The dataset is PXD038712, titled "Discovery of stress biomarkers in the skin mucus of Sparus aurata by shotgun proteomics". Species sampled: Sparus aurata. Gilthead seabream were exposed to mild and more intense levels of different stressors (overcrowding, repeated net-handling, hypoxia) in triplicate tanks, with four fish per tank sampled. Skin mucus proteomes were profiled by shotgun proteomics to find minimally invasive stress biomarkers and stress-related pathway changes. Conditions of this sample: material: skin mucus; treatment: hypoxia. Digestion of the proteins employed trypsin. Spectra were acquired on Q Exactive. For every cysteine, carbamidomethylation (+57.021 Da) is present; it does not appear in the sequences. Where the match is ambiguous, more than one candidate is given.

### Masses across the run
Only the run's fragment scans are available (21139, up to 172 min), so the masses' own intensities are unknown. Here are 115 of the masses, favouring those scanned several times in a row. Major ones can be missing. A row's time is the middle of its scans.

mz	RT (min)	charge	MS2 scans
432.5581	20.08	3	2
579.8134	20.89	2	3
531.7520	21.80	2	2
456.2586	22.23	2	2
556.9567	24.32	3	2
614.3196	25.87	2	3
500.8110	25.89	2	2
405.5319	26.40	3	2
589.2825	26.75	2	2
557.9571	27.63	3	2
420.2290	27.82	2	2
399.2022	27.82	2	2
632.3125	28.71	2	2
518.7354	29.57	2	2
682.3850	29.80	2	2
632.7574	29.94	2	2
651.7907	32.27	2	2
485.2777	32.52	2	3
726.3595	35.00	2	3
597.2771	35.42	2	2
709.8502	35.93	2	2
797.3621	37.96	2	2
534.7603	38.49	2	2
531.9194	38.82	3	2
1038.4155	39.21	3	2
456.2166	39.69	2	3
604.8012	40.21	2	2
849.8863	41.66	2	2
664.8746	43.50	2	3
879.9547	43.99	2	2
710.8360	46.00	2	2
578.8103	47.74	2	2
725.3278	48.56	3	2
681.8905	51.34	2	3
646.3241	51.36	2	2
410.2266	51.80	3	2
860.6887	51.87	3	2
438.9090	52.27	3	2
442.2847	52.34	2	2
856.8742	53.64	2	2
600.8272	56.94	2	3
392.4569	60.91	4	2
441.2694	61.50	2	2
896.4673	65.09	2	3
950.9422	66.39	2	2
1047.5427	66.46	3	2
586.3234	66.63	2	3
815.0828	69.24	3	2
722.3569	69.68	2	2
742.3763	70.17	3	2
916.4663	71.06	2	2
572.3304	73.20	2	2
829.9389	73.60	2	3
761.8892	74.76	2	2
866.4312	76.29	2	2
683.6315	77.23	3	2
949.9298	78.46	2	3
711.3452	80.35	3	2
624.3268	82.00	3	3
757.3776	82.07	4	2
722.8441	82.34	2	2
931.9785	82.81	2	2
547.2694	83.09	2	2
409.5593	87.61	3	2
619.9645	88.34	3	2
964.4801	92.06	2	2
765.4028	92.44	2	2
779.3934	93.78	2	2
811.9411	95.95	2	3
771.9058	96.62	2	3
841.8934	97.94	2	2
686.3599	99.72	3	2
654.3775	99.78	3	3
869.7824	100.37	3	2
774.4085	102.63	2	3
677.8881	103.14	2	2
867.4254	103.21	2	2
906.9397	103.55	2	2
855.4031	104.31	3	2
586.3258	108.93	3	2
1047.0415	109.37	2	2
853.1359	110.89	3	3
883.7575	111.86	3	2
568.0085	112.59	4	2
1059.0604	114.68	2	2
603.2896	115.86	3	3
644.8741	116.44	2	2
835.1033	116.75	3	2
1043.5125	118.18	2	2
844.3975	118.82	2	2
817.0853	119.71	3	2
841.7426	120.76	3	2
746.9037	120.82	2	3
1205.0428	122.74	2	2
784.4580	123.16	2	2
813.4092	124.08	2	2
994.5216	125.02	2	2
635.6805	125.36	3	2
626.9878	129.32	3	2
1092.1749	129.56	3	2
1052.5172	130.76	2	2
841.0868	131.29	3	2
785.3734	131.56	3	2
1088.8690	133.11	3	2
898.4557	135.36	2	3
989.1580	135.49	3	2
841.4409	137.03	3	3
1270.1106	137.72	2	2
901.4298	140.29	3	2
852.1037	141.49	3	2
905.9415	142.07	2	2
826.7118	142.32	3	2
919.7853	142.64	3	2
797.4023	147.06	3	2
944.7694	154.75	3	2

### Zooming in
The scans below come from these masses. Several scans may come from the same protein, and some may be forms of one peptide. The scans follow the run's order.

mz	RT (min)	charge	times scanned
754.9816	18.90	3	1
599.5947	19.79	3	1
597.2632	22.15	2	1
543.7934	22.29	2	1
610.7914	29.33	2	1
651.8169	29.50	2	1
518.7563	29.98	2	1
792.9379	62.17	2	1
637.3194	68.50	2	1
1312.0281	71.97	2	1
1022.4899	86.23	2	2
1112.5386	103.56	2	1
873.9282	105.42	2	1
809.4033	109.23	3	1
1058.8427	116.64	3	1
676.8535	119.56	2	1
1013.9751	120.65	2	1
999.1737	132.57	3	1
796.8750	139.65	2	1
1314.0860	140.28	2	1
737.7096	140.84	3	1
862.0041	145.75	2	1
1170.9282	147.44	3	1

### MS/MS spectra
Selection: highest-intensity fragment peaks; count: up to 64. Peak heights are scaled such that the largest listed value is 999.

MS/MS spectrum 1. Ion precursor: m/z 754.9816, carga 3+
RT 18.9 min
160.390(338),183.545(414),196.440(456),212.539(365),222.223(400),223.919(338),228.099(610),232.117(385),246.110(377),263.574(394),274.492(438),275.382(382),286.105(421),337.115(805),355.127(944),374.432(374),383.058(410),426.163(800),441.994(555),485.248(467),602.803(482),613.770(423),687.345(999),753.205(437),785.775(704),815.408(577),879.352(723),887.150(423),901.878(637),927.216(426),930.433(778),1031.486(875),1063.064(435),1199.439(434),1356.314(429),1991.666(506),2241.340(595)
Assignment: QSSSAYDTGSTM[+15.9949]TDQTTSNHK
Probability: 90%
Next best: -
From: Family with sequence similarity 83 member Hb (fam83hb, A0A671UF93)
Peaks accounted for: 485.248 is y4, 687.345 is y6 +TT, 815.408 is y7 +Q, 930.433 is y8 +D, 1031.486 is y9 +T, 901.878 is y16^2, 286.105 is b3-NH3, 879.352 is b9-H2O, 228.099 is int SSA-H2O, 246.110 is int SSA

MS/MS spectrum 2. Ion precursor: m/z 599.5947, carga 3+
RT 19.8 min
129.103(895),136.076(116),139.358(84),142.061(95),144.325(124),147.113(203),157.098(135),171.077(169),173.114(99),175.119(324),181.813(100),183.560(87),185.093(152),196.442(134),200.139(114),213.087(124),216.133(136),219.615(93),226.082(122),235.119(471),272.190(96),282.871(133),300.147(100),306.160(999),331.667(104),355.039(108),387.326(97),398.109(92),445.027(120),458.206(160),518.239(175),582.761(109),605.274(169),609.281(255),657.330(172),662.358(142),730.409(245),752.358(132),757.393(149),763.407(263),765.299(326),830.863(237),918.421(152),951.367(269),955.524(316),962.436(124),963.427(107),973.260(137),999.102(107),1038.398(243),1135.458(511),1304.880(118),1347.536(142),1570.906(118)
Assignment: HPSKPDPSGECSPDMR
Probability: 99%
Next best: -
From: Histone-binding protein RBBP7 (hdgfl3, A0A671UK84)
Peaks accounted for: 175.119 is y1 +R, 306.160 is y2 +M, 518.239 is y4 +PD, 605.274 is y5 +S, 765.299 is y6 +C, 951.367 is y8 +GE, 1038.398 is y9 +S, 1135.458 is y10 +P, 1347.536 is y12 +PD, 235.119 is b2 +HP, 331.667 is b6^2

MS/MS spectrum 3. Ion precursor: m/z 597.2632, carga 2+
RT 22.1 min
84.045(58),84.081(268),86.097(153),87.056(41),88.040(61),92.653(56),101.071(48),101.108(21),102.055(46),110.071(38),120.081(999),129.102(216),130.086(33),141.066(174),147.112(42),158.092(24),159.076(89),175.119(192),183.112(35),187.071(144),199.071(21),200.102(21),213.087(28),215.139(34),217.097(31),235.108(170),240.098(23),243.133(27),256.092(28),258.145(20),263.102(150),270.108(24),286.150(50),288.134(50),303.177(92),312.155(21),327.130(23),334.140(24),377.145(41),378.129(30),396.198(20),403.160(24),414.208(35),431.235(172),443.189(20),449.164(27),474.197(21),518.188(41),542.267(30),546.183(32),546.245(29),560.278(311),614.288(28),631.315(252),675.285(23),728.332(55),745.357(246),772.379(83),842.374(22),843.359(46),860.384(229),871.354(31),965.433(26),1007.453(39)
Assignment: ADFDNAEQQR
Probability: 99%
Next best: -
From: Plectin b (LOC115567390, A0A671WSJ2)
Peaks accounted for: 175.119 is y1 +R, 303.177 is y2 +Q, 431.235 is y3 +Q, 560.278 is y4 +E, 631.315 is y5 +A, 745.357 is y6 +N, 860.384 is y7 +D, 1007.453 is y8 +F, 187.071 is b2 +AD, 334.140 is b3 +F, 449.164 is b4 +D, 158.092 is y1-NH3, 286.150 is y2-NH3, 414.208 is y3-NH3, 542.267 is y4-H2O, 614.288 is y5-NH3, 728.332 is y6-NH3, 842.374 is y7-H2O, 843.359 is y7-NH3, 546.183 is b5-NH3, 159.076 is a2, 235.108 is int DF-CO, 263.102 is int DF, 377.145 is int FDN, 378.129 is int DFD, 443.189 is int NAEQ, 84.045 is imm(E-H2O), 87.056 is imm(N), 88.040 is imm(D), 101.071 is imm(Q), 102.055 is imm(E), 120.081 is imm(F)

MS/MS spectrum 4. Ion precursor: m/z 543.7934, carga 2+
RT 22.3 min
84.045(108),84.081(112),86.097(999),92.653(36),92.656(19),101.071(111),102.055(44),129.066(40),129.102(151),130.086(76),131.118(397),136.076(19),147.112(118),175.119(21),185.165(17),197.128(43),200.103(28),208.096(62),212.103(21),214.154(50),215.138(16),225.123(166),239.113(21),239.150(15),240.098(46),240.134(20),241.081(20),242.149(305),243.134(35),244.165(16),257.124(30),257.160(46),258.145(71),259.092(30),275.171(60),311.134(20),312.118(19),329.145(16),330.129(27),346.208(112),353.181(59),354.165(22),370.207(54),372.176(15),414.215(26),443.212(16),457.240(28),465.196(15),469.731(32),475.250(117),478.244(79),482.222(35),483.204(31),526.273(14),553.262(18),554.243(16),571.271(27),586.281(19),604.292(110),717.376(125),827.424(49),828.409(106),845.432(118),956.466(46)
Assignment: LQQLEEAQK
Probability: 99%
Next best: -
From: Plectin b (LOC115567390, A0A671WSJ2)
Peaks accounted for: 147.112 is y1 +K, 275.171 is y2 +Q, 346.208 is y3 +A, 475.250 is y4 +E, 604.292 is y5 +E, 717.376 is y6 +L, 845.432 is y7 +Q, 242.149 is b2 +LQ, 370.207 is b3 +Q, 129.102 is y1-H2O, 130.086 is y1-NH3, 257.160 is y2-H2O, 258.145 is y2-NH3, 457.240 is y4-H2O, 586.281 is y5-H2O, 827.424 is y7-H2O, 828.409 is y7-NH3, 414.215 is y7-H2O^2, 956.466 is y8-NH3, 478.244 is y8-H2O^2, 225.123 is b2-NH3, 353.181 is b3-NH3, 214.154 is a2, 200.103 is int AQ, 215.138 is int LE-CO, 241.081 is int EE-H2O, 243.134 is int LE, 257.124 is int QQ, 259.092 is int EE, 311.134 is int EAQ-H2O, 312.118 is int EEA-H2O, 329.145 is int EAQ, 330.129 is int EEA, 354.165 is int LEE-H2O, 372.176 is int LEE, 443.212 is int LEEA, 84.045 is imm(E-H2O), 84.081 is imm(K-NH3), 86.097 is imm(L/I), 101.071 is imm(Q), 102.055 is imm(E)

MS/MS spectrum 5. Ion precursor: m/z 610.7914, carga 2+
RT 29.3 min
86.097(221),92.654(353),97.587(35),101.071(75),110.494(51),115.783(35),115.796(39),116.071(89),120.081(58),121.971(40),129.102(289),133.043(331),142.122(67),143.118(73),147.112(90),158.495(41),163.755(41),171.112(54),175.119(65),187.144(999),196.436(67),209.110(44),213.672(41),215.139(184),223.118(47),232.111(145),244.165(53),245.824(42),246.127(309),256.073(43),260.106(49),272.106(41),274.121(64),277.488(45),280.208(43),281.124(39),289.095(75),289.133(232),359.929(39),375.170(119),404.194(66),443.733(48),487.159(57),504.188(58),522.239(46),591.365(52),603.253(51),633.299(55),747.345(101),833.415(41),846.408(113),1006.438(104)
Assignment: TICVNTGACKP
Probability: 99%
Next best: -
From: NK-lysin (LOC115597422, A0A671U0E6)
Peaks accounted for: 116.071 is y1 +P, 244.165 is y2 +K, 404.194 is y3 +C, 633.299 is y6 +TGA, 747.345 is y7 +N, 846.408 is y8 +V, 1006.438 is y9 +C, 215.139 is b2 +TI, 375.170 is b3 +C, 187.144 is a2, 289.095 is int GAC, 86.097 is imm(L/I), 133.043 is imm(C(cam))

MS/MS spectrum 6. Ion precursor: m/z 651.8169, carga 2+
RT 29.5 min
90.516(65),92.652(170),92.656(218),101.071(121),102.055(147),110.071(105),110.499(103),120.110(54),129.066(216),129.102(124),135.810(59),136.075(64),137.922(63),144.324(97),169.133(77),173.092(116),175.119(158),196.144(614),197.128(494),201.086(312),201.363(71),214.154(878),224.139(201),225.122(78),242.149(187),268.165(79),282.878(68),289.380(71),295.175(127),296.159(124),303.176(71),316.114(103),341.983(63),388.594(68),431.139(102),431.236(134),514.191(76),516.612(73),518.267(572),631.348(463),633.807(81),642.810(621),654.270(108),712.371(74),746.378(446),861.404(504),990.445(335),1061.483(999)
Assignment: QIAEDDLSQQR
Probability: 99%
Next best: -
From: Plectin b (LOC115567390, A0A671WSJ2)
Peaks accounted for: 175.119 is y1 +R, 303.176 is y2 +Q, 431.236 is y3 +Q, 518.267 is y4 +S, 631.348 is y5 +L, 746.378 is y6 +D, 861.404 is y7 +D, 990.445 is y8 +E, 1061.483 is y9 +A, 242.149 is b2 +QI, 224.139 is b2-H2O, 225.122 is b2-NH3, 295.175 is b3-H2O, 296.159 is b3-NH3, 654.270 is b6-H2O, 101.071 is a1, 214.154 is a2, 642.810 is precursor-H2O^2, 173.092 is int AE-CO, 201.086 is int AE, 316.114 is int AED, 431.139 is int AEDD, 102.055 is imm(E)

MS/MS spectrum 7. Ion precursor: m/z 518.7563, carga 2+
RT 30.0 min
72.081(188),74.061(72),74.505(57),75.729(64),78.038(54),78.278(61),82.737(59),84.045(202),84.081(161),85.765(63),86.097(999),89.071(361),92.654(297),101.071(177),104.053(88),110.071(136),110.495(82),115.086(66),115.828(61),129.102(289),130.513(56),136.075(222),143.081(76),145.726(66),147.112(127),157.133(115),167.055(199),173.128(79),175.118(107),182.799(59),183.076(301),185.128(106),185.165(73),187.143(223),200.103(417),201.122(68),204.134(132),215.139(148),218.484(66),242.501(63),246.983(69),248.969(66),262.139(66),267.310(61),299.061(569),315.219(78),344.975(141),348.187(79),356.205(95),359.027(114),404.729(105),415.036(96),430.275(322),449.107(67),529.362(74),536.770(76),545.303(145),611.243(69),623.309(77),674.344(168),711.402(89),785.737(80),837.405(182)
Assignment: AQYEDIAAR
Probability: 99%
Next best: -
From: Intermediate filament protein ON3-like (LOC115585627, A0A671YCQ4)
Peaks accounted for: 175.118 is y1 +R, 430.275 is y4 +IAA, 545.303 is y5 +D, 674.344 is y6 +E, 837.405 is y7 +Y, 200.103 is b2 +AQ, 183.076 is b2-NH3, 84.045 is imm(E-H2O), 86.097 is imm(L/I), 101.071 is imm(Q), 136.075 is imm(Y)

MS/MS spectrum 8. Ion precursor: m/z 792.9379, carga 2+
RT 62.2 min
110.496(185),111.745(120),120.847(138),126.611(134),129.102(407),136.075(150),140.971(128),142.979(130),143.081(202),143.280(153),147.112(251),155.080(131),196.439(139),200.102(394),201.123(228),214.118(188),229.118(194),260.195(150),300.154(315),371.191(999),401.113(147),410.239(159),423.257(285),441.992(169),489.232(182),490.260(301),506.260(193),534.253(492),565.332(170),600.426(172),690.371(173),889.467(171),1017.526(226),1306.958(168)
Assignment: AAAQLLQAQSLTANGK
Probability: 90%
Next best: -
From: Septin (SEPTIN10, A0A671WK05)
Peaks accounted for: 147.112 is y1 +K, 490.260 is y5, 690.371 is y7 +SL, 889.467 is y9 +AQ, 1017.526 is y10 +Q, 143.081 is b2 +AA, 214.118 is b3 +A, 129.102 is y1-H2O

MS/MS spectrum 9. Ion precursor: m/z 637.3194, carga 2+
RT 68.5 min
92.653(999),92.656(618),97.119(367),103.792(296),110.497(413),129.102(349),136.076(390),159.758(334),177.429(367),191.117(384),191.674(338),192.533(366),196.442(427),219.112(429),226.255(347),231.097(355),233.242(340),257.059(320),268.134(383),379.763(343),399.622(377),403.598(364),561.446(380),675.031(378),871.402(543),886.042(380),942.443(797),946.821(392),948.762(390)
Assignment: AFLAGAYYGQGR
Probability: 90%
Next best: -
From: Si:ch211-210b2.2 (LOC115569421, A0A671TIB5)
Peaks accounted for: 871.402 is y8, 942.443 is y9 +A, 219.112 is b2 +AF, 191.117 is a2, 136.076 is imm(Y)

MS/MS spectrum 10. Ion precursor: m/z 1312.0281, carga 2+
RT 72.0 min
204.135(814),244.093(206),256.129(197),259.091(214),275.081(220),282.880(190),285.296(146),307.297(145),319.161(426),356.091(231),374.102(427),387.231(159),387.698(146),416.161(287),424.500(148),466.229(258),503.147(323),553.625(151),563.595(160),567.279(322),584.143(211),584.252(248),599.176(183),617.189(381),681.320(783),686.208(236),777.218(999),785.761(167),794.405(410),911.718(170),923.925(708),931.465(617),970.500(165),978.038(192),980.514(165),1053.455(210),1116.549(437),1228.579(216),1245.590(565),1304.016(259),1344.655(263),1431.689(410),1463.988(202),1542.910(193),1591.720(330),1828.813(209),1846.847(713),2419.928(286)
Assignment: no peptide assigned

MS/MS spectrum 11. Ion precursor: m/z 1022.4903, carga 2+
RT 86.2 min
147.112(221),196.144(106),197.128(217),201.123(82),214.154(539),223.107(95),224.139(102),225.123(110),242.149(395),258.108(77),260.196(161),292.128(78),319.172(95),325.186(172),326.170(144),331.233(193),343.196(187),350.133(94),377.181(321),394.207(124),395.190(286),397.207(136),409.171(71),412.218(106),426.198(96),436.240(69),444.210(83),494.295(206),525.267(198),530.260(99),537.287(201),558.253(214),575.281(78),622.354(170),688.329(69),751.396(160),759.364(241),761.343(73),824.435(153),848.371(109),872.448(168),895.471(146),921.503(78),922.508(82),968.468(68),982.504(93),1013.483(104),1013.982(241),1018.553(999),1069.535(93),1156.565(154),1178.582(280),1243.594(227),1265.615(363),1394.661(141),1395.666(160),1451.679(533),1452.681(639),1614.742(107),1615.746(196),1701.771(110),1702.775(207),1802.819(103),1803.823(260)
Assignment: QLTSYGESCPGLEQYAIK
Probability: 99%
Next best: -
From: T-complex protein 1 subunit theta (CCT8, A0A671WRU4)
Peaks accounted for: 147.112 is y1 +K, 260.196 is y2 +I, 331.233 is y3 +A, 494.295 is y4 +Y, 622.354 is y5 +Q, 751.396 is y6 +E, 921.503 is y8 +GL, 1018.553 is y9 +P, 1178.582 is y10 +C, 1265.615 is y11 +S, 1394.661 is y12 +E, 1451.679 is y13 +G, 1614.742 is y14 +Y, 1701.771 is y15 +S, 1802.819 is y16 +T, 242.149 is b2 +QL, 343.196 is b3 +T, 224.139 is b2-H2O, 225.123 is b2-NH3, 325.186 is b3-H2O, 326.170 is b3-NH3, 412.218 is b4-H2O, 575.281 is b5-H2O, 761.343 is b7-H2O, 848.371 is b8-H2O, 214.154 is a2, 1013.483 is precursor-H2O^2, 258.108 is int EQ, 292.128 is int QY, 350.133 is int YGE, 397.207 is int PGLE, 409.171 is int TSYG, 525.267 is int PGLEQ, 688.329 is int PGLEQY, 922.508 is y8 iso1, 1013.982 is precursor-H2O^2 iso1, 1395.666 is y12 iso1, 1452.681 is y13 iso1, 1615.746 is y14 iso1, 1702.775 is y15 iso1
Likely co-fragmented peptide: LLDGEGGGSISSSSLSSSSLSSSSASTVTSTTK (3+, m/z 1022.16): 436.240 is y4, 537.287 is y5, 824.435 is y8, 895.471 is y9, 982.504 is y10, 1069.535 is y11, 1156.565 is y12, 1243.594 is y13

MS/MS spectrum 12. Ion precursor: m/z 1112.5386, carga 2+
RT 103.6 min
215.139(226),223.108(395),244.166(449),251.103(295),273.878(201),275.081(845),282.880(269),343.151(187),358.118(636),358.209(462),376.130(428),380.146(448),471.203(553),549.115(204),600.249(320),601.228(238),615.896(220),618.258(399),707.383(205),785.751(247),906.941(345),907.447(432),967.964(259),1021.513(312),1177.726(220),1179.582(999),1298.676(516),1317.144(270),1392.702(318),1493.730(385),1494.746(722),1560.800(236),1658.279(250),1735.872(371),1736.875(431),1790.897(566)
Assignment: NCTIEITNVSANYCLINPK
Probability: 99%
Next best: -
From: Bryoporin-like (LOC115574957, A0A671XS76)
Peaks accounted for: 244.166 is y2 +PK, 358.209 is y3 +N, 1021.513 is y8, 1179.582 is y10 +SA, 1392.702 is y12 +NV, 1493.730 is y13 +T, 1735.872 is y15 +EI, 275.081 is b2 +NC, 376.130 is b3 +T, 618.258 is b5 +IE, 358.118 is b3-H2O, 471.203 is b4-H2O, 600.249 is b5-H2O, 601.228 is b5-NH3, 215.139 is int TI, 1736.875 is y15 iso1

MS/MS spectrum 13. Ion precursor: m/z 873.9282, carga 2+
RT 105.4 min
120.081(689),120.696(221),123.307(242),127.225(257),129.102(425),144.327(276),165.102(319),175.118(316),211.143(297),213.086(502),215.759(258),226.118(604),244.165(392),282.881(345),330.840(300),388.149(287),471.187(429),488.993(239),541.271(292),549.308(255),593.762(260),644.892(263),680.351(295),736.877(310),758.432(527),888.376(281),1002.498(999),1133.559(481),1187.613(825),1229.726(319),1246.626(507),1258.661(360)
Assignment: no confident match

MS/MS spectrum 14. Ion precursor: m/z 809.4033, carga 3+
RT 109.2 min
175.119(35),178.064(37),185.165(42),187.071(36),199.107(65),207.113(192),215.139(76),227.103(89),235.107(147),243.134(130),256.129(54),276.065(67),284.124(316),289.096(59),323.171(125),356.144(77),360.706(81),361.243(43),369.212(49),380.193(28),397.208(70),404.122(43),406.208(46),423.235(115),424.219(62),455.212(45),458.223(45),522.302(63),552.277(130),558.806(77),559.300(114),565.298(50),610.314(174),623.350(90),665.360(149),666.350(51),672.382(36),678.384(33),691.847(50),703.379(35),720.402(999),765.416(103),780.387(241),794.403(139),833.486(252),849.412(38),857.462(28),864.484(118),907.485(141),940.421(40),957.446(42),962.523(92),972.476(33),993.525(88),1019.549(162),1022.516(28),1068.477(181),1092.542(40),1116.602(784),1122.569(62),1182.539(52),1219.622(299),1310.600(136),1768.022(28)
Assignment: LEPPQTQIDCQPGELPTVFTR
Probability: 99%
Next best: -
From: Cystatin kininogen-type domain-containing protein (kng1, A0A671TP38)
Peaks accounted for: 175.119 is y1 +R, 423.235 is y3 +FT, 522.302 is y4 +V, 623.350 is y5 +T, 720.402 is y6 +P, 360.706 is y6^2, 833.486 is y7 +L, 962.523 is y8 +E, 1019.549 is y9 +G, 1116.602 is y10 +P, 558.806 is y10^2, 1092.542 is y19^2, 243.134 is b2 +LE, 565.298 is b5 +PPQ, 666.350 is b6 +T, 794.403 is b7 +Q, 907.485 is b8 +I, 1022.516 is b9 +D, 1182.539 is b10 +C, 1310.600 is b11 +Q, 406.208 is y3-NH3, 703.379 is y6-NH3, 215.139 is a2, 187.071 is int GE, 199.107 is int PT, 227.103 is int EP, 276.065 is int DC, 284.124 is int PGE, 289.096 is int CQ, 323.171 is int PPQ, 397.208 is int PGEL, 404.122 is int DCQ, 424.219 is int PPQT, 458.223 is int TQID, 552.277 is int PPQTQ, 665.360 is int PPQTQI

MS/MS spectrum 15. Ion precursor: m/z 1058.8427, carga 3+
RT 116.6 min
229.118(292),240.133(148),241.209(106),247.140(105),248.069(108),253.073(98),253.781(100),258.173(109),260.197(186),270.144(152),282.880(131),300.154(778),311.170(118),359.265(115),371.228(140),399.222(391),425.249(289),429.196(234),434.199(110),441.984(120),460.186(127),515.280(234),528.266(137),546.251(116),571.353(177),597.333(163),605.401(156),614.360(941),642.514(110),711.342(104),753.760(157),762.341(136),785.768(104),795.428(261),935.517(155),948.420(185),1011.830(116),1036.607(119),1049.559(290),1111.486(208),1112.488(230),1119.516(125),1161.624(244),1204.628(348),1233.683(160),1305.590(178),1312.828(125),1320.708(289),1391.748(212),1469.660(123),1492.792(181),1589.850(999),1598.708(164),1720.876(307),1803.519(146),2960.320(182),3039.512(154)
Assignment: KGETVSCWYTGSLEDGTVFDTN[+0.9840]IPAAARK
Probability: 65%
Next best: -
From: peptidylprolyl isomerase (FKBP3, A0A671YNT9), if the peptide is right
Peaks accounted for: 1204.628 is y11, 515.280 is b5, 762.341 is b7 +SC, 948.420 is b8 +W, 1111.486 is b9 +Y, 1469.660 is b13, 1598.708 is b14 +E, 1112.488 is b9 iso1

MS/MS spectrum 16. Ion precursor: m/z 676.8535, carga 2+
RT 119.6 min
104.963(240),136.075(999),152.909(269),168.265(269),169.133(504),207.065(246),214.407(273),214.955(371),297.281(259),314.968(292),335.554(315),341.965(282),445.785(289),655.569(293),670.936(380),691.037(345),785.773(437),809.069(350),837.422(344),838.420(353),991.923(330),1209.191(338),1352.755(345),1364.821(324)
Assignment: unknown

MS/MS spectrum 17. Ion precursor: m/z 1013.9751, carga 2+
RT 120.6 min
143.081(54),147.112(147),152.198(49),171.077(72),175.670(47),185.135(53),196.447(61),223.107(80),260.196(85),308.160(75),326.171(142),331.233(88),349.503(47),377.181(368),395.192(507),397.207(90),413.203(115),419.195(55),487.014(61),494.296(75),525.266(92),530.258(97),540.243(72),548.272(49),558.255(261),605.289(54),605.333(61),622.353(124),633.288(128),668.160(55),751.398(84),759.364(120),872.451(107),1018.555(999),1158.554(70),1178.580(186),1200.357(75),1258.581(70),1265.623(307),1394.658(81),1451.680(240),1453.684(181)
Relative to scan 11, this peptide measures about 17.03 Da lighter. The peaks in common include that scan's y4, y5, y6, y9, y10, y11, y12 and y13. Shifted by that mass: that scan's b3 to 326.171.
Assignment: [-17.0265]-QLTSYGESCPGLEQYAIK
Probability: 99%
Next best: -
From: T-complex protein 1 subunit theta (CCT8, A0A671WRU4)
Peaks accounted for: 147.112 is y1 +K, 260.196 is y2 +I, 331.233 is y3 +A, 494.296 is y4 +Y, 622.353 is y5 +Q, 751.398 is y6 +E, 1018.555 is y9 +PGL, 1178.580 is y10 +C, 1265.623 is y11 +S, 1394.658 is y12 +E, 1451.680 is y13 +G, 326.171 is b3 +[-17.0265]-QLT, 413.203 is b4 +S, 633.288 is b6 +YG, 605.333 is y5-NH3, 308.160 is b3-H2O, 395.192 is b4-H2O, 558.255 is b5-H2O, 605.289 is a6, 397.207 is int PGLE, 525.266 is int PGLEQ

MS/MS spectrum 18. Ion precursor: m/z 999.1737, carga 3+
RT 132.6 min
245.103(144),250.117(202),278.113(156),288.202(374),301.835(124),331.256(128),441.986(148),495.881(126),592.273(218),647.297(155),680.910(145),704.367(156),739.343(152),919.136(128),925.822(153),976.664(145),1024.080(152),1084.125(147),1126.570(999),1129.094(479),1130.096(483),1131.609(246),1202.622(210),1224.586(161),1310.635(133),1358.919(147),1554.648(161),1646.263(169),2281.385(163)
Assignment: NYSNIFPPSATLHLSNIPPSVVEDDLR
Probability: 60%
Next best: -
From: Polypyrimidine tract-binding protein 1 (PTBP1, A0A671YY51), if the peptide is right
Peaks accounted for: 288.202 is y2 +LR, 647.297 is y5 +EDD, 1126.570 is y10, 1129.094 is y21^2, 1202.622 is y22^2 +F, 278.113 is b2 +NY, 592.273 is b5 +SNI, 739.343 is b6 +F, 250.117 is a2

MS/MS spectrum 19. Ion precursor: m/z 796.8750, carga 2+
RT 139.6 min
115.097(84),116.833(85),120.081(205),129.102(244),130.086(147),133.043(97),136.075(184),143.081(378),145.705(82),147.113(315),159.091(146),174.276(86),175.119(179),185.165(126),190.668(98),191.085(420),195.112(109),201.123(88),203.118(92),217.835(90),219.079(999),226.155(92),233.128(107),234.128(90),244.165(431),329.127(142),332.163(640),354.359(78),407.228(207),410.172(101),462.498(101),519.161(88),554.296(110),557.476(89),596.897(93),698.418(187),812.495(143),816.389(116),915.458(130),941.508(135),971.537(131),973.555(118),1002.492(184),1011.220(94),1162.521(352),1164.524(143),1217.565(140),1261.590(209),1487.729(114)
Assignment: SMLVCSVFDFYPK
Probability: 99%
Next best: -
From: HLA class II histocompatibility antigen, DRB1-4 beta chain-like (LOC115577687, A0A671TU64)
Peaks accounted for: 147.113 is y1 +K, 244.165 is y2 +P, 407.228 is y3 +Y, 554.296 is y4 +F, 816.389 is y6 +FD, 915.458 is y7 +V, 1002.492 is y8 +S, 1162.521 is y9 +C, 1261.590 is y10 +V, 219.079 is b2 +SM, 332.163 is b3 +L, 129.102 is y1-H2O, 130.086 is y1-NH3, 226.155 is y2-H2O, 191.085 is a2, 410.172 is int FDF, 120.081 is imm(F), 133.043 is imm(C(cam)), 136.075 is imm(Y)

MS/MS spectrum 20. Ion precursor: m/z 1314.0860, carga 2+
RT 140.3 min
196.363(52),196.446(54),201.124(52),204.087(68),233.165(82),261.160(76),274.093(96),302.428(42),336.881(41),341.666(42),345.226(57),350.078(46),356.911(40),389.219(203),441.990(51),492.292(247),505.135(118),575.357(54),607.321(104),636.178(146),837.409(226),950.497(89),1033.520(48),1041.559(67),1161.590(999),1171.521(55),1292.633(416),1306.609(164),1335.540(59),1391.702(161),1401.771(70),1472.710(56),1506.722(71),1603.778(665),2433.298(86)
Assignment: FLQMCNDDPDVMPNITEDFAVR
Probability: 99%
Next best: -
From: 2-oxoglutarate dehydrogenase complex component E1 (OGDH, A0A671TLU4)
Peaks accounted for: 345.226 is y3 +AVR, 492.292 is y4 +F, 607.321 is y5 +D, 837.409 is y7 +TE, 950.497 is y8 +I, 1161.590 is y10 +PN, 1292.633 is y11 +M, 1391.702 is y12 +V, 1506.722 is y13 +D, 1603.778 is y14 +P, 261.160 is b2 +FL, 389.219 is b3 +Q, 1335.540 is b11, 233.165 is a2, 505.135 is int CNDD

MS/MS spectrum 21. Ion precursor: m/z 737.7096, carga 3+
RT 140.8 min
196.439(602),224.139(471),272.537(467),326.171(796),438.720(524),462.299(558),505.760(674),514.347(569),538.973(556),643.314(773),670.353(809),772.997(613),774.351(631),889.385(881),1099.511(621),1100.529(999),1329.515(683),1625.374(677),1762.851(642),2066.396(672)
Assignment: SEPQPIYALIPLDMPDANAR
Probability: 60%
Next best: -
From: Complement component C9 (c9, A0A671XHX8), if the peptide is right
Peaks accounted for: 643.314 is y6, 774.351 is y7 +M, 889.385 is y8 +D, 1099.511 is y10 +PL, 1762.851 is b16-H2O, 326.171 is int PLD, 670.353 is int PQPIYA

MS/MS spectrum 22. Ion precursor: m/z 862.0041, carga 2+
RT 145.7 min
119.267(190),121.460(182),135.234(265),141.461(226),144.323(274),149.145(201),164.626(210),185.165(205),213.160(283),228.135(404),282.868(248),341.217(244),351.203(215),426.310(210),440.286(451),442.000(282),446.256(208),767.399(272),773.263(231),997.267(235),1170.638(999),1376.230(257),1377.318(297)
Assignment: IVLNLPEEVQALISGK
Probability: 60%
Next best: -
From: Proteasome 26S subunit, non-ATPase 11b (PSMD11, A0A671XNT5), if the peptide is right
Peaks accounted for: 1170.638 is y11, 213.160 is b2 +IV, 440.286 is b4 +LN, 185.165 is a2, 341.217 is int LNL

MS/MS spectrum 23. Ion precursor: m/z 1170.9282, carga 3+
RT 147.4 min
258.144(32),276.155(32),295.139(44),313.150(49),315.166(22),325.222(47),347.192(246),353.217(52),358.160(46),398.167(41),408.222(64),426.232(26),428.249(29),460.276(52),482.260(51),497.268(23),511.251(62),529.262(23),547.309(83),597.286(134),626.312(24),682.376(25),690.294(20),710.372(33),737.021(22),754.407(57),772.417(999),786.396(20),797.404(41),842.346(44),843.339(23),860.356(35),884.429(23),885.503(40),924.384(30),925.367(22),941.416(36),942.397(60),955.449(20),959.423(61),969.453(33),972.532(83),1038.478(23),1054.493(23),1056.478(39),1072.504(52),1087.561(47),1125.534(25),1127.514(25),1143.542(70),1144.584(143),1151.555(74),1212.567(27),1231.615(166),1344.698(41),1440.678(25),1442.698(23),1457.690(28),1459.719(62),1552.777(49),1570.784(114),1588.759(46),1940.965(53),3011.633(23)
Assignment: EATNLCNGVLASLNLPAALEDLSGDSIPQSIAEK
Probability: 99%
Next best: -
From: Programmed cell death 6-interacting protein (pdcd6ip, A0A671U1Q6)
Peaks accounted for: 276.155 is y2 +EK, 347.192 is y3 +A, 460.276 is y4 +I, 547.309 is y5 +S, 772.417 is y7 +PQ, 885.503 is y8 +I, 972.532 is y9 +S, 1087.561 is y10 +D, 1144.584 is y11 +G, 1231.615 is y12 +S, 1344.698 is y13 +L, 1459.719 is y14 +D, 1588.759 is y15 +E, 1940.965 is y19, 529.262 is b5, 860.356 is b8 +CNG, 959.423 is b9 +V, 1072.504 is b10 +L, 1143.542 is b11 +A, 1457.690 is b14 +SLN, 1570.784 is b15 +L, 258.144 is y2-H2O, 754.407 is y7-H2O, 1442.698 is y14-NH3, 398.167 is b4-H2O, 511.251 is b5-H2O, 842.346 is b8-H2O, 941.416 is b9-H2O, 942.397 is b9-NH3, 1054.493 is b10-H2O, 1125.534 is b11-H2O, 1212.567 is b12-H2O, 1440.678 is b14-NH3, 1552.777 is b15-H2O, 295.139 is int PQS-H2O, 313.150 is int PQS, 315.166 is int SLN, 353.217 is int LPAA, 358.160 is int LED, 426.232 is int SIPQ, 428.249 is int SLNL, 482.260 is int PAALE, 497.268 is int PQSIA, 597.286 is int PAALED, 626.312 is int PQSIAE

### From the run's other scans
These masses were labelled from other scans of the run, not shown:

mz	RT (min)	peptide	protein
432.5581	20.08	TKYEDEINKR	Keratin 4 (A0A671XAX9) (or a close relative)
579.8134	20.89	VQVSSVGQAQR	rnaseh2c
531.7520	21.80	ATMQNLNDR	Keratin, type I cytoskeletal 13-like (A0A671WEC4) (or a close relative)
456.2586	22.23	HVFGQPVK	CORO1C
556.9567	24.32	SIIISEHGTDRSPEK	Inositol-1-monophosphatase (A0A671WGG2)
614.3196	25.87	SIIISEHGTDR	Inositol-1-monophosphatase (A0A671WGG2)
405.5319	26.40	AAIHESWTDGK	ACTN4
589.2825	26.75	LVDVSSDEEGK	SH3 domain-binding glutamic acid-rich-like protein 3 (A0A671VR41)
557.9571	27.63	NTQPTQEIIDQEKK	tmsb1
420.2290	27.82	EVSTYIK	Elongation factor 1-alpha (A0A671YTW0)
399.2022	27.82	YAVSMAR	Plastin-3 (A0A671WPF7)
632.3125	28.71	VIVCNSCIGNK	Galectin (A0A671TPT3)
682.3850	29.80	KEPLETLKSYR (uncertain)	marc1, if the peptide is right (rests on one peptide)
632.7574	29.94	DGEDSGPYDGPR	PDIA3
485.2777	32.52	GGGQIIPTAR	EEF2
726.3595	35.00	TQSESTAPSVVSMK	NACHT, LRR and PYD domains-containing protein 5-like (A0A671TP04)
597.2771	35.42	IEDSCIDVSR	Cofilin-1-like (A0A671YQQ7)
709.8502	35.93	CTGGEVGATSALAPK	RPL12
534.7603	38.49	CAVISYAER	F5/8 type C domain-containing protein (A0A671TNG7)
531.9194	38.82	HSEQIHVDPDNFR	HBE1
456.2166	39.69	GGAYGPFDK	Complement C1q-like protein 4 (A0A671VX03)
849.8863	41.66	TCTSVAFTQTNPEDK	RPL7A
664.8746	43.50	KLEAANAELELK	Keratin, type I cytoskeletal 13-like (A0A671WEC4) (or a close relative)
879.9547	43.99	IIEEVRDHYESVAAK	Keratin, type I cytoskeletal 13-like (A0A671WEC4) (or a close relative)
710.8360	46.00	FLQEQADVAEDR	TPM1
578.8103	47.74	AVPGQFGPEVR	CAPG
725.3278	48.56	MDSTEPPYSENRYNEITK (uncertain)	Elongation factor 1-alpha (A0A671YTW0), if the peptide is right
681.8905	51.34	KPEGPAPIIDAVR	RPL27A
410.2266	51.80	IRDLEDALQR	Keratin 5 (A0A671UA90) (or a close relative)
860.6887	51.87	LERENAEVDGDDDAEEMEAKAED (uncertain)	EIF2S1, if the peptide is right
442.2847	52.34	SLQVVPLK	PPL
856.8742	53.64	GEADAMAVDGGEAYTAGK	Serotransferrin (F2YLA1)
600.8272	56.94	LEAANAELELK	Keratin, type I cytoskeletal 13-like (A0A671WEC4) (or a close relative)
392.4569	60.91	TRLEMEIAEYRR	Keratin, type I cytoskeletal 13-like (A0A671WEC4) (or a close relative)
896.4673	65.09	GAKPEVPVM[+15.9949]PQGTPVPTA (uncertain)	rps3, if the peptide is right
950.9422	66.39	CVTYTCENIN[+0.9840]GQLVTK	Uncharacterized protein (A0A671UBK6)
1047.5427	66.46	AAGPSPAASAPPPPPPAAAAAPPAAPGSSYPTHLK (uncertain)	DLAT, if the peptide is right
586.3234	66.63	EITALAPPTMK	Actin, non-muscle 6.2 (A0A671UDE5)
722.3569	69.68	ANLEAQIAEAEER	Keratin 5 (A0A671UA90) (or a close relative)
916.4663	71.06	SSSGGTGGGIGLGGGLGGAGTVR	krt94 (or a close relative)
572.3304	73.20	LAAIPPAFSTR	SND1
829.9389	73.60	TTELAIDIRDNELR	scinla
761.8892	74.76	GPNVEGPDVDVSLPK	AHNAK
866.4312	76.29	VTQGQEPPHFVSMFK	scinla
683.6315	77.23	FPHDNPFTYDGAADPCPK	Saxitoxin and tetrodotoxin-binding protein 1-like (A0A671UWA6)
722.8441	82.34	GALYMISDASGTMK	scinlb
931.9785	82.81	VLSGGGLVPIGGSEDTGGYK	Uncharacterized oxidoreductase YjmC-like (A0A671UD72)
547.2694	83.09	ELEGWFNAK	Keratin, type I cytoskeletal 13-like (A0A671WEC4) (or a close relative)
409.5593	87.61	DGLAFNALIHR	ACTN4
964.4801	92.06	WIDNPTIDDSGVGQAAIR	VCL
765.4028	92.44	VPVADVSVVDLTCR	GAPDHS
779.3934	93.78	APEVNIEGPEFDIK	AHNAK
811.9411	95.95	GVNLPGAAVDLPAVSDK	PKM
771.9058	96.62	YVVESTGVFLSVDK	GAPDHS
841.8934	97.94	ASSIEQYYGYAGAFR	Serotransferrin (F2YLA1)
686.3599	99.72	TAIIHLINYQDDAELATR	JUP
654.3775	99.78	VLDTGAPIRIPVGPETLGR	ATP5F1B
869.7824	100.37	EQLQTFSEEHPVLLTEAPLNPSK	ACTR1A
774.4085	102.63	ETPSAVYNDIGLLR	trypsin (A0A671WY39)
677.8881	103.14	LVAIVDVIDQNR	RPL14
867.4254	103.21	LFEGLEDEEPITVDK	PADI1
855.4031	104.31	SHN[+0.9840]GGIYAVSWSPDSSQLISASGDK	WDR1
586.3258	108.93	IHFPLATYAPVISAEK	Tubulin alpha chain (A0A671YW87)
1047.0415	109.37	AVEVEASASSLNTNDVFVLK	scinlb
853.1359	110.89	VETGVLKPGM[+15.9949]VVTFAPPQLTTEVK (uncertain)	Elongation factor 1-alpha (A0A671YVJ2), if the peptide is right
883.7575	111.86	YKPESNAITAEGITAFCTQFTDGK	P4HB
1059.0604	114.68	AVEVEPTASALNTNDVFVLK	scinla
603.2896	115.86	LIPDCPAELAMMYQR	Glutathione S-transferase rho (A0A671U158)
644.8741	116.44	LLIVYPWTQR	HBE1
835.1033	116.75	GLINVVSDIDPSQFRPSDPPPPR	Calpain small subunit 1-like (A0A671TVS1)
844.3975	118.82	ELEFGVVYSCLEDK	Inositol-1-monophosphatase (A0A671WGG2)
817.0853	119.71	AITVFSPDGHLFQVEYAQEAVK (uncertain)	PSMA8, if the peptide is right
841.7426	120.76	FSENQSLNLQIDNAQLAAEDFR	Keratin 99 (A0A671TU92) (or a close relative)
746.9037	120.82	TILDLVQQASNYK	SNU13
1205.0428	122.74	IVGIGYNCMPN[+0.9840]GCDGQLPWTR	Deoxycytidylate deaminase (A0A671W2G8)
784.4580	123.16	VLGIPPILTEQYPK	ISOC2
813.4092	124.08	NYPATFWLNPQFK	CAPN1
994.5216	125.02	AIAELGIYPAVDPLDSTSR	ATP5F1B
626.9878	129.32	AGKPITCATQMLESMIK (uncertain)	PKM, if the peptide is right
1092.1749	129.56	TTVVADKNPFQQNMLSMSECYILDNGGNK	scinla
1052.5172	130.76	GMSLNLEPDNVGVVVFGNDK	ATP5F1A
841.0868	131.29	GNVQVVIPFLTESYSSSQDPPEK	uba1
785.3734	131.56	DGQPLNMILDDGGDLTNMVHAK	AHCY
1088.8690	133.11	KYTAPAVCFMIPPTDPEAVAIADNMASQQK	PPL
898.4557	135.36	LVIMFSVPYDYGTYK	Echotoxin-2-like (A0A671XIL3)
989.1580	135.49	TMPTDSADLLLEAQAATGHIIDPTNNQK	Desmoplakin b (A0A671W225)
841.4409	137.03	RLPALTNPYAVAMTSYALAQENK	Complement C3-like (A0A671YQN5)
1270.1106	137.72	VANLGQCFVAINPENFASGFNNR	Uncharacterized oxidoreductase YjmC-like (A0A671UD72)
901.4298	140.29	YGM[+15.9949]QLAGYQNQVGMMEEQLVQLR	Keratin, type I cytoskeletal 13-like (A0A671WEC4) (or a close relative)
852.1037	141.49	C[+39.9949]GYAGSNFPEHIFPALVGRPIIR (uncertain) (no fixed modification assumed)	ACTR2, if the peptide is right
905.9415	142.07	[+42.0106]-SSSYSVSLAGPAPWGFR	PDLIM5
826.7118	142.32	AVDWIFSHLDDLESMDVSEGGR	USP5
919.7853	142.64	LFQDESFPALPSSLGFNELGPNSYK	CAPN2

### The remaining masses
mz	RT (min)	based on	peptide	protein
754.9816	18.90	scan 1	QSSSAYDTGSTM[+15.9949]TDQTTSNHK	fam83hb
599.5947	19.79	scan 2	HPSKPDPSGECSPDMR	hdgfl3
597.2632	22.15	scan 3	ADFDNAEQQR	Plectin b (A0A671WSJ2)
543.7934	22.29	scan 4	LQQLEEAQK	Plectin b (A0A671WSJ2)
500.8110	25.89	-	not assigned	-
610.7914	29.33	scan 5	TICVNTGACKP	NK-lysin (A0A671U0E6)
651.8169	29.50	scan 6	QIAEDDLSQQR	Plectin b (A0A671WSJ2)
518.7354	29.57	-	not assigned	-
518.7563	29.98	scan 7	AQYEDIAAR	Intermediate filament protein ON3-like (A0A671YCQ4)
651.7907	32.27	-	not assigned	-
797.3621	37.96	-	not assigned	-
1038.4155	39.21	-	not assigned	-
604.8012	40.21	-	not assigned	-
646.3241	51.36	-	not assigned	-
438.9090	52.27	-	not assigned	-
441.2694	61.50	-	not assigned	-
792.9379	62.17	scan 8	AAAQLLQAQSLTANGK	SEPTIN10
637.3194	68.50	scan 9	AFLAGAYYGQGR	Si:ch211-210b2.2 (A0A671TIB5)
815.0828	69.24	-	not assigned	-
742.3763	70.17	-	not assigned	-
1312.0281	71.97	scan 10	not assigned	-
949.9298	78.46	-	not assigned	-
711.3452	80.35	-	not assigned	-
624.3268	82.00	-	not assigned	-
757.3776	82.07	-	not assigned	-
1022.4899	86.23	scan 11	QLTSYGESCPGLEQYAIK	CCT8
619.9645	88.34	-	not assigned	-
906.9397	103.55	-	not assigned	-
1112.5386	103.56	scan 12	NCTIEITNVSANYCLINPK	Bryoporin-like (A0A671XS76)
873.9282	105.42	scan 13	not assigned	-
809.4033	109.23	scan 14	LEPPQTQIDCQPGELPTVFTR	kng1
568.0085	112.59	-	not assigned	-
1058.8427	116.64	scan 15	KGETVSCWYTGSLEDGTVFDTN[+0.9840]IPAAARK (uncertain)	FKBP3, if the peptide is right
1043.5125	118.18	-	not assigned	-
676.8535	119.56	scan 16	not assigned	-
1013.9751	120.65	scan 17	[-17.0265]-QLTSYGESCPGLEQYAIK	CCT8
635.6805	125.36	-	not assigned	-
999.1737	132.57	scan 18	NYSNIFPPSATLHLSNIPPSVVEDDLR (uncertain)	PTBP1, if the peptide is right
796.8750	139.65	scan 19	SMLVCSVFDFYPK	HLA class II histocompatibility antigen, DRB1-4 beta chain-like (A0A671TU64)
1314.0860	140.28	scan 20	FLQMCNDDPDVMPNITEDFAVR	OGDH
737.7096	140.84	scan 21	SEPQPIYALIPLDMPDANAR (uncertain)	Complement component C9 (A0A671XHX8), if the peptide is right
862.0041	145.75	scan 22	IVLNLPEEVQALISGK (uncertain)	PSMD11, if the peptide is right
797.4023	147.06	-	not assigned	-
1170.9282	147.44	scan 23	EATNLCNGVLASLNLPAALEDLSGDSIPQSIAEK	pdcd6ip
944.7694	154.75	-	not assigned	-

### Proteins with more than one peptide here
- Scans 3, 4 and 6: 3 peptides of Plectin b (LOC115567390, A0A671WSJ2). These scans cover residues 1774-1783, 2340-2350 and 2643-2651 of its 4581 residues.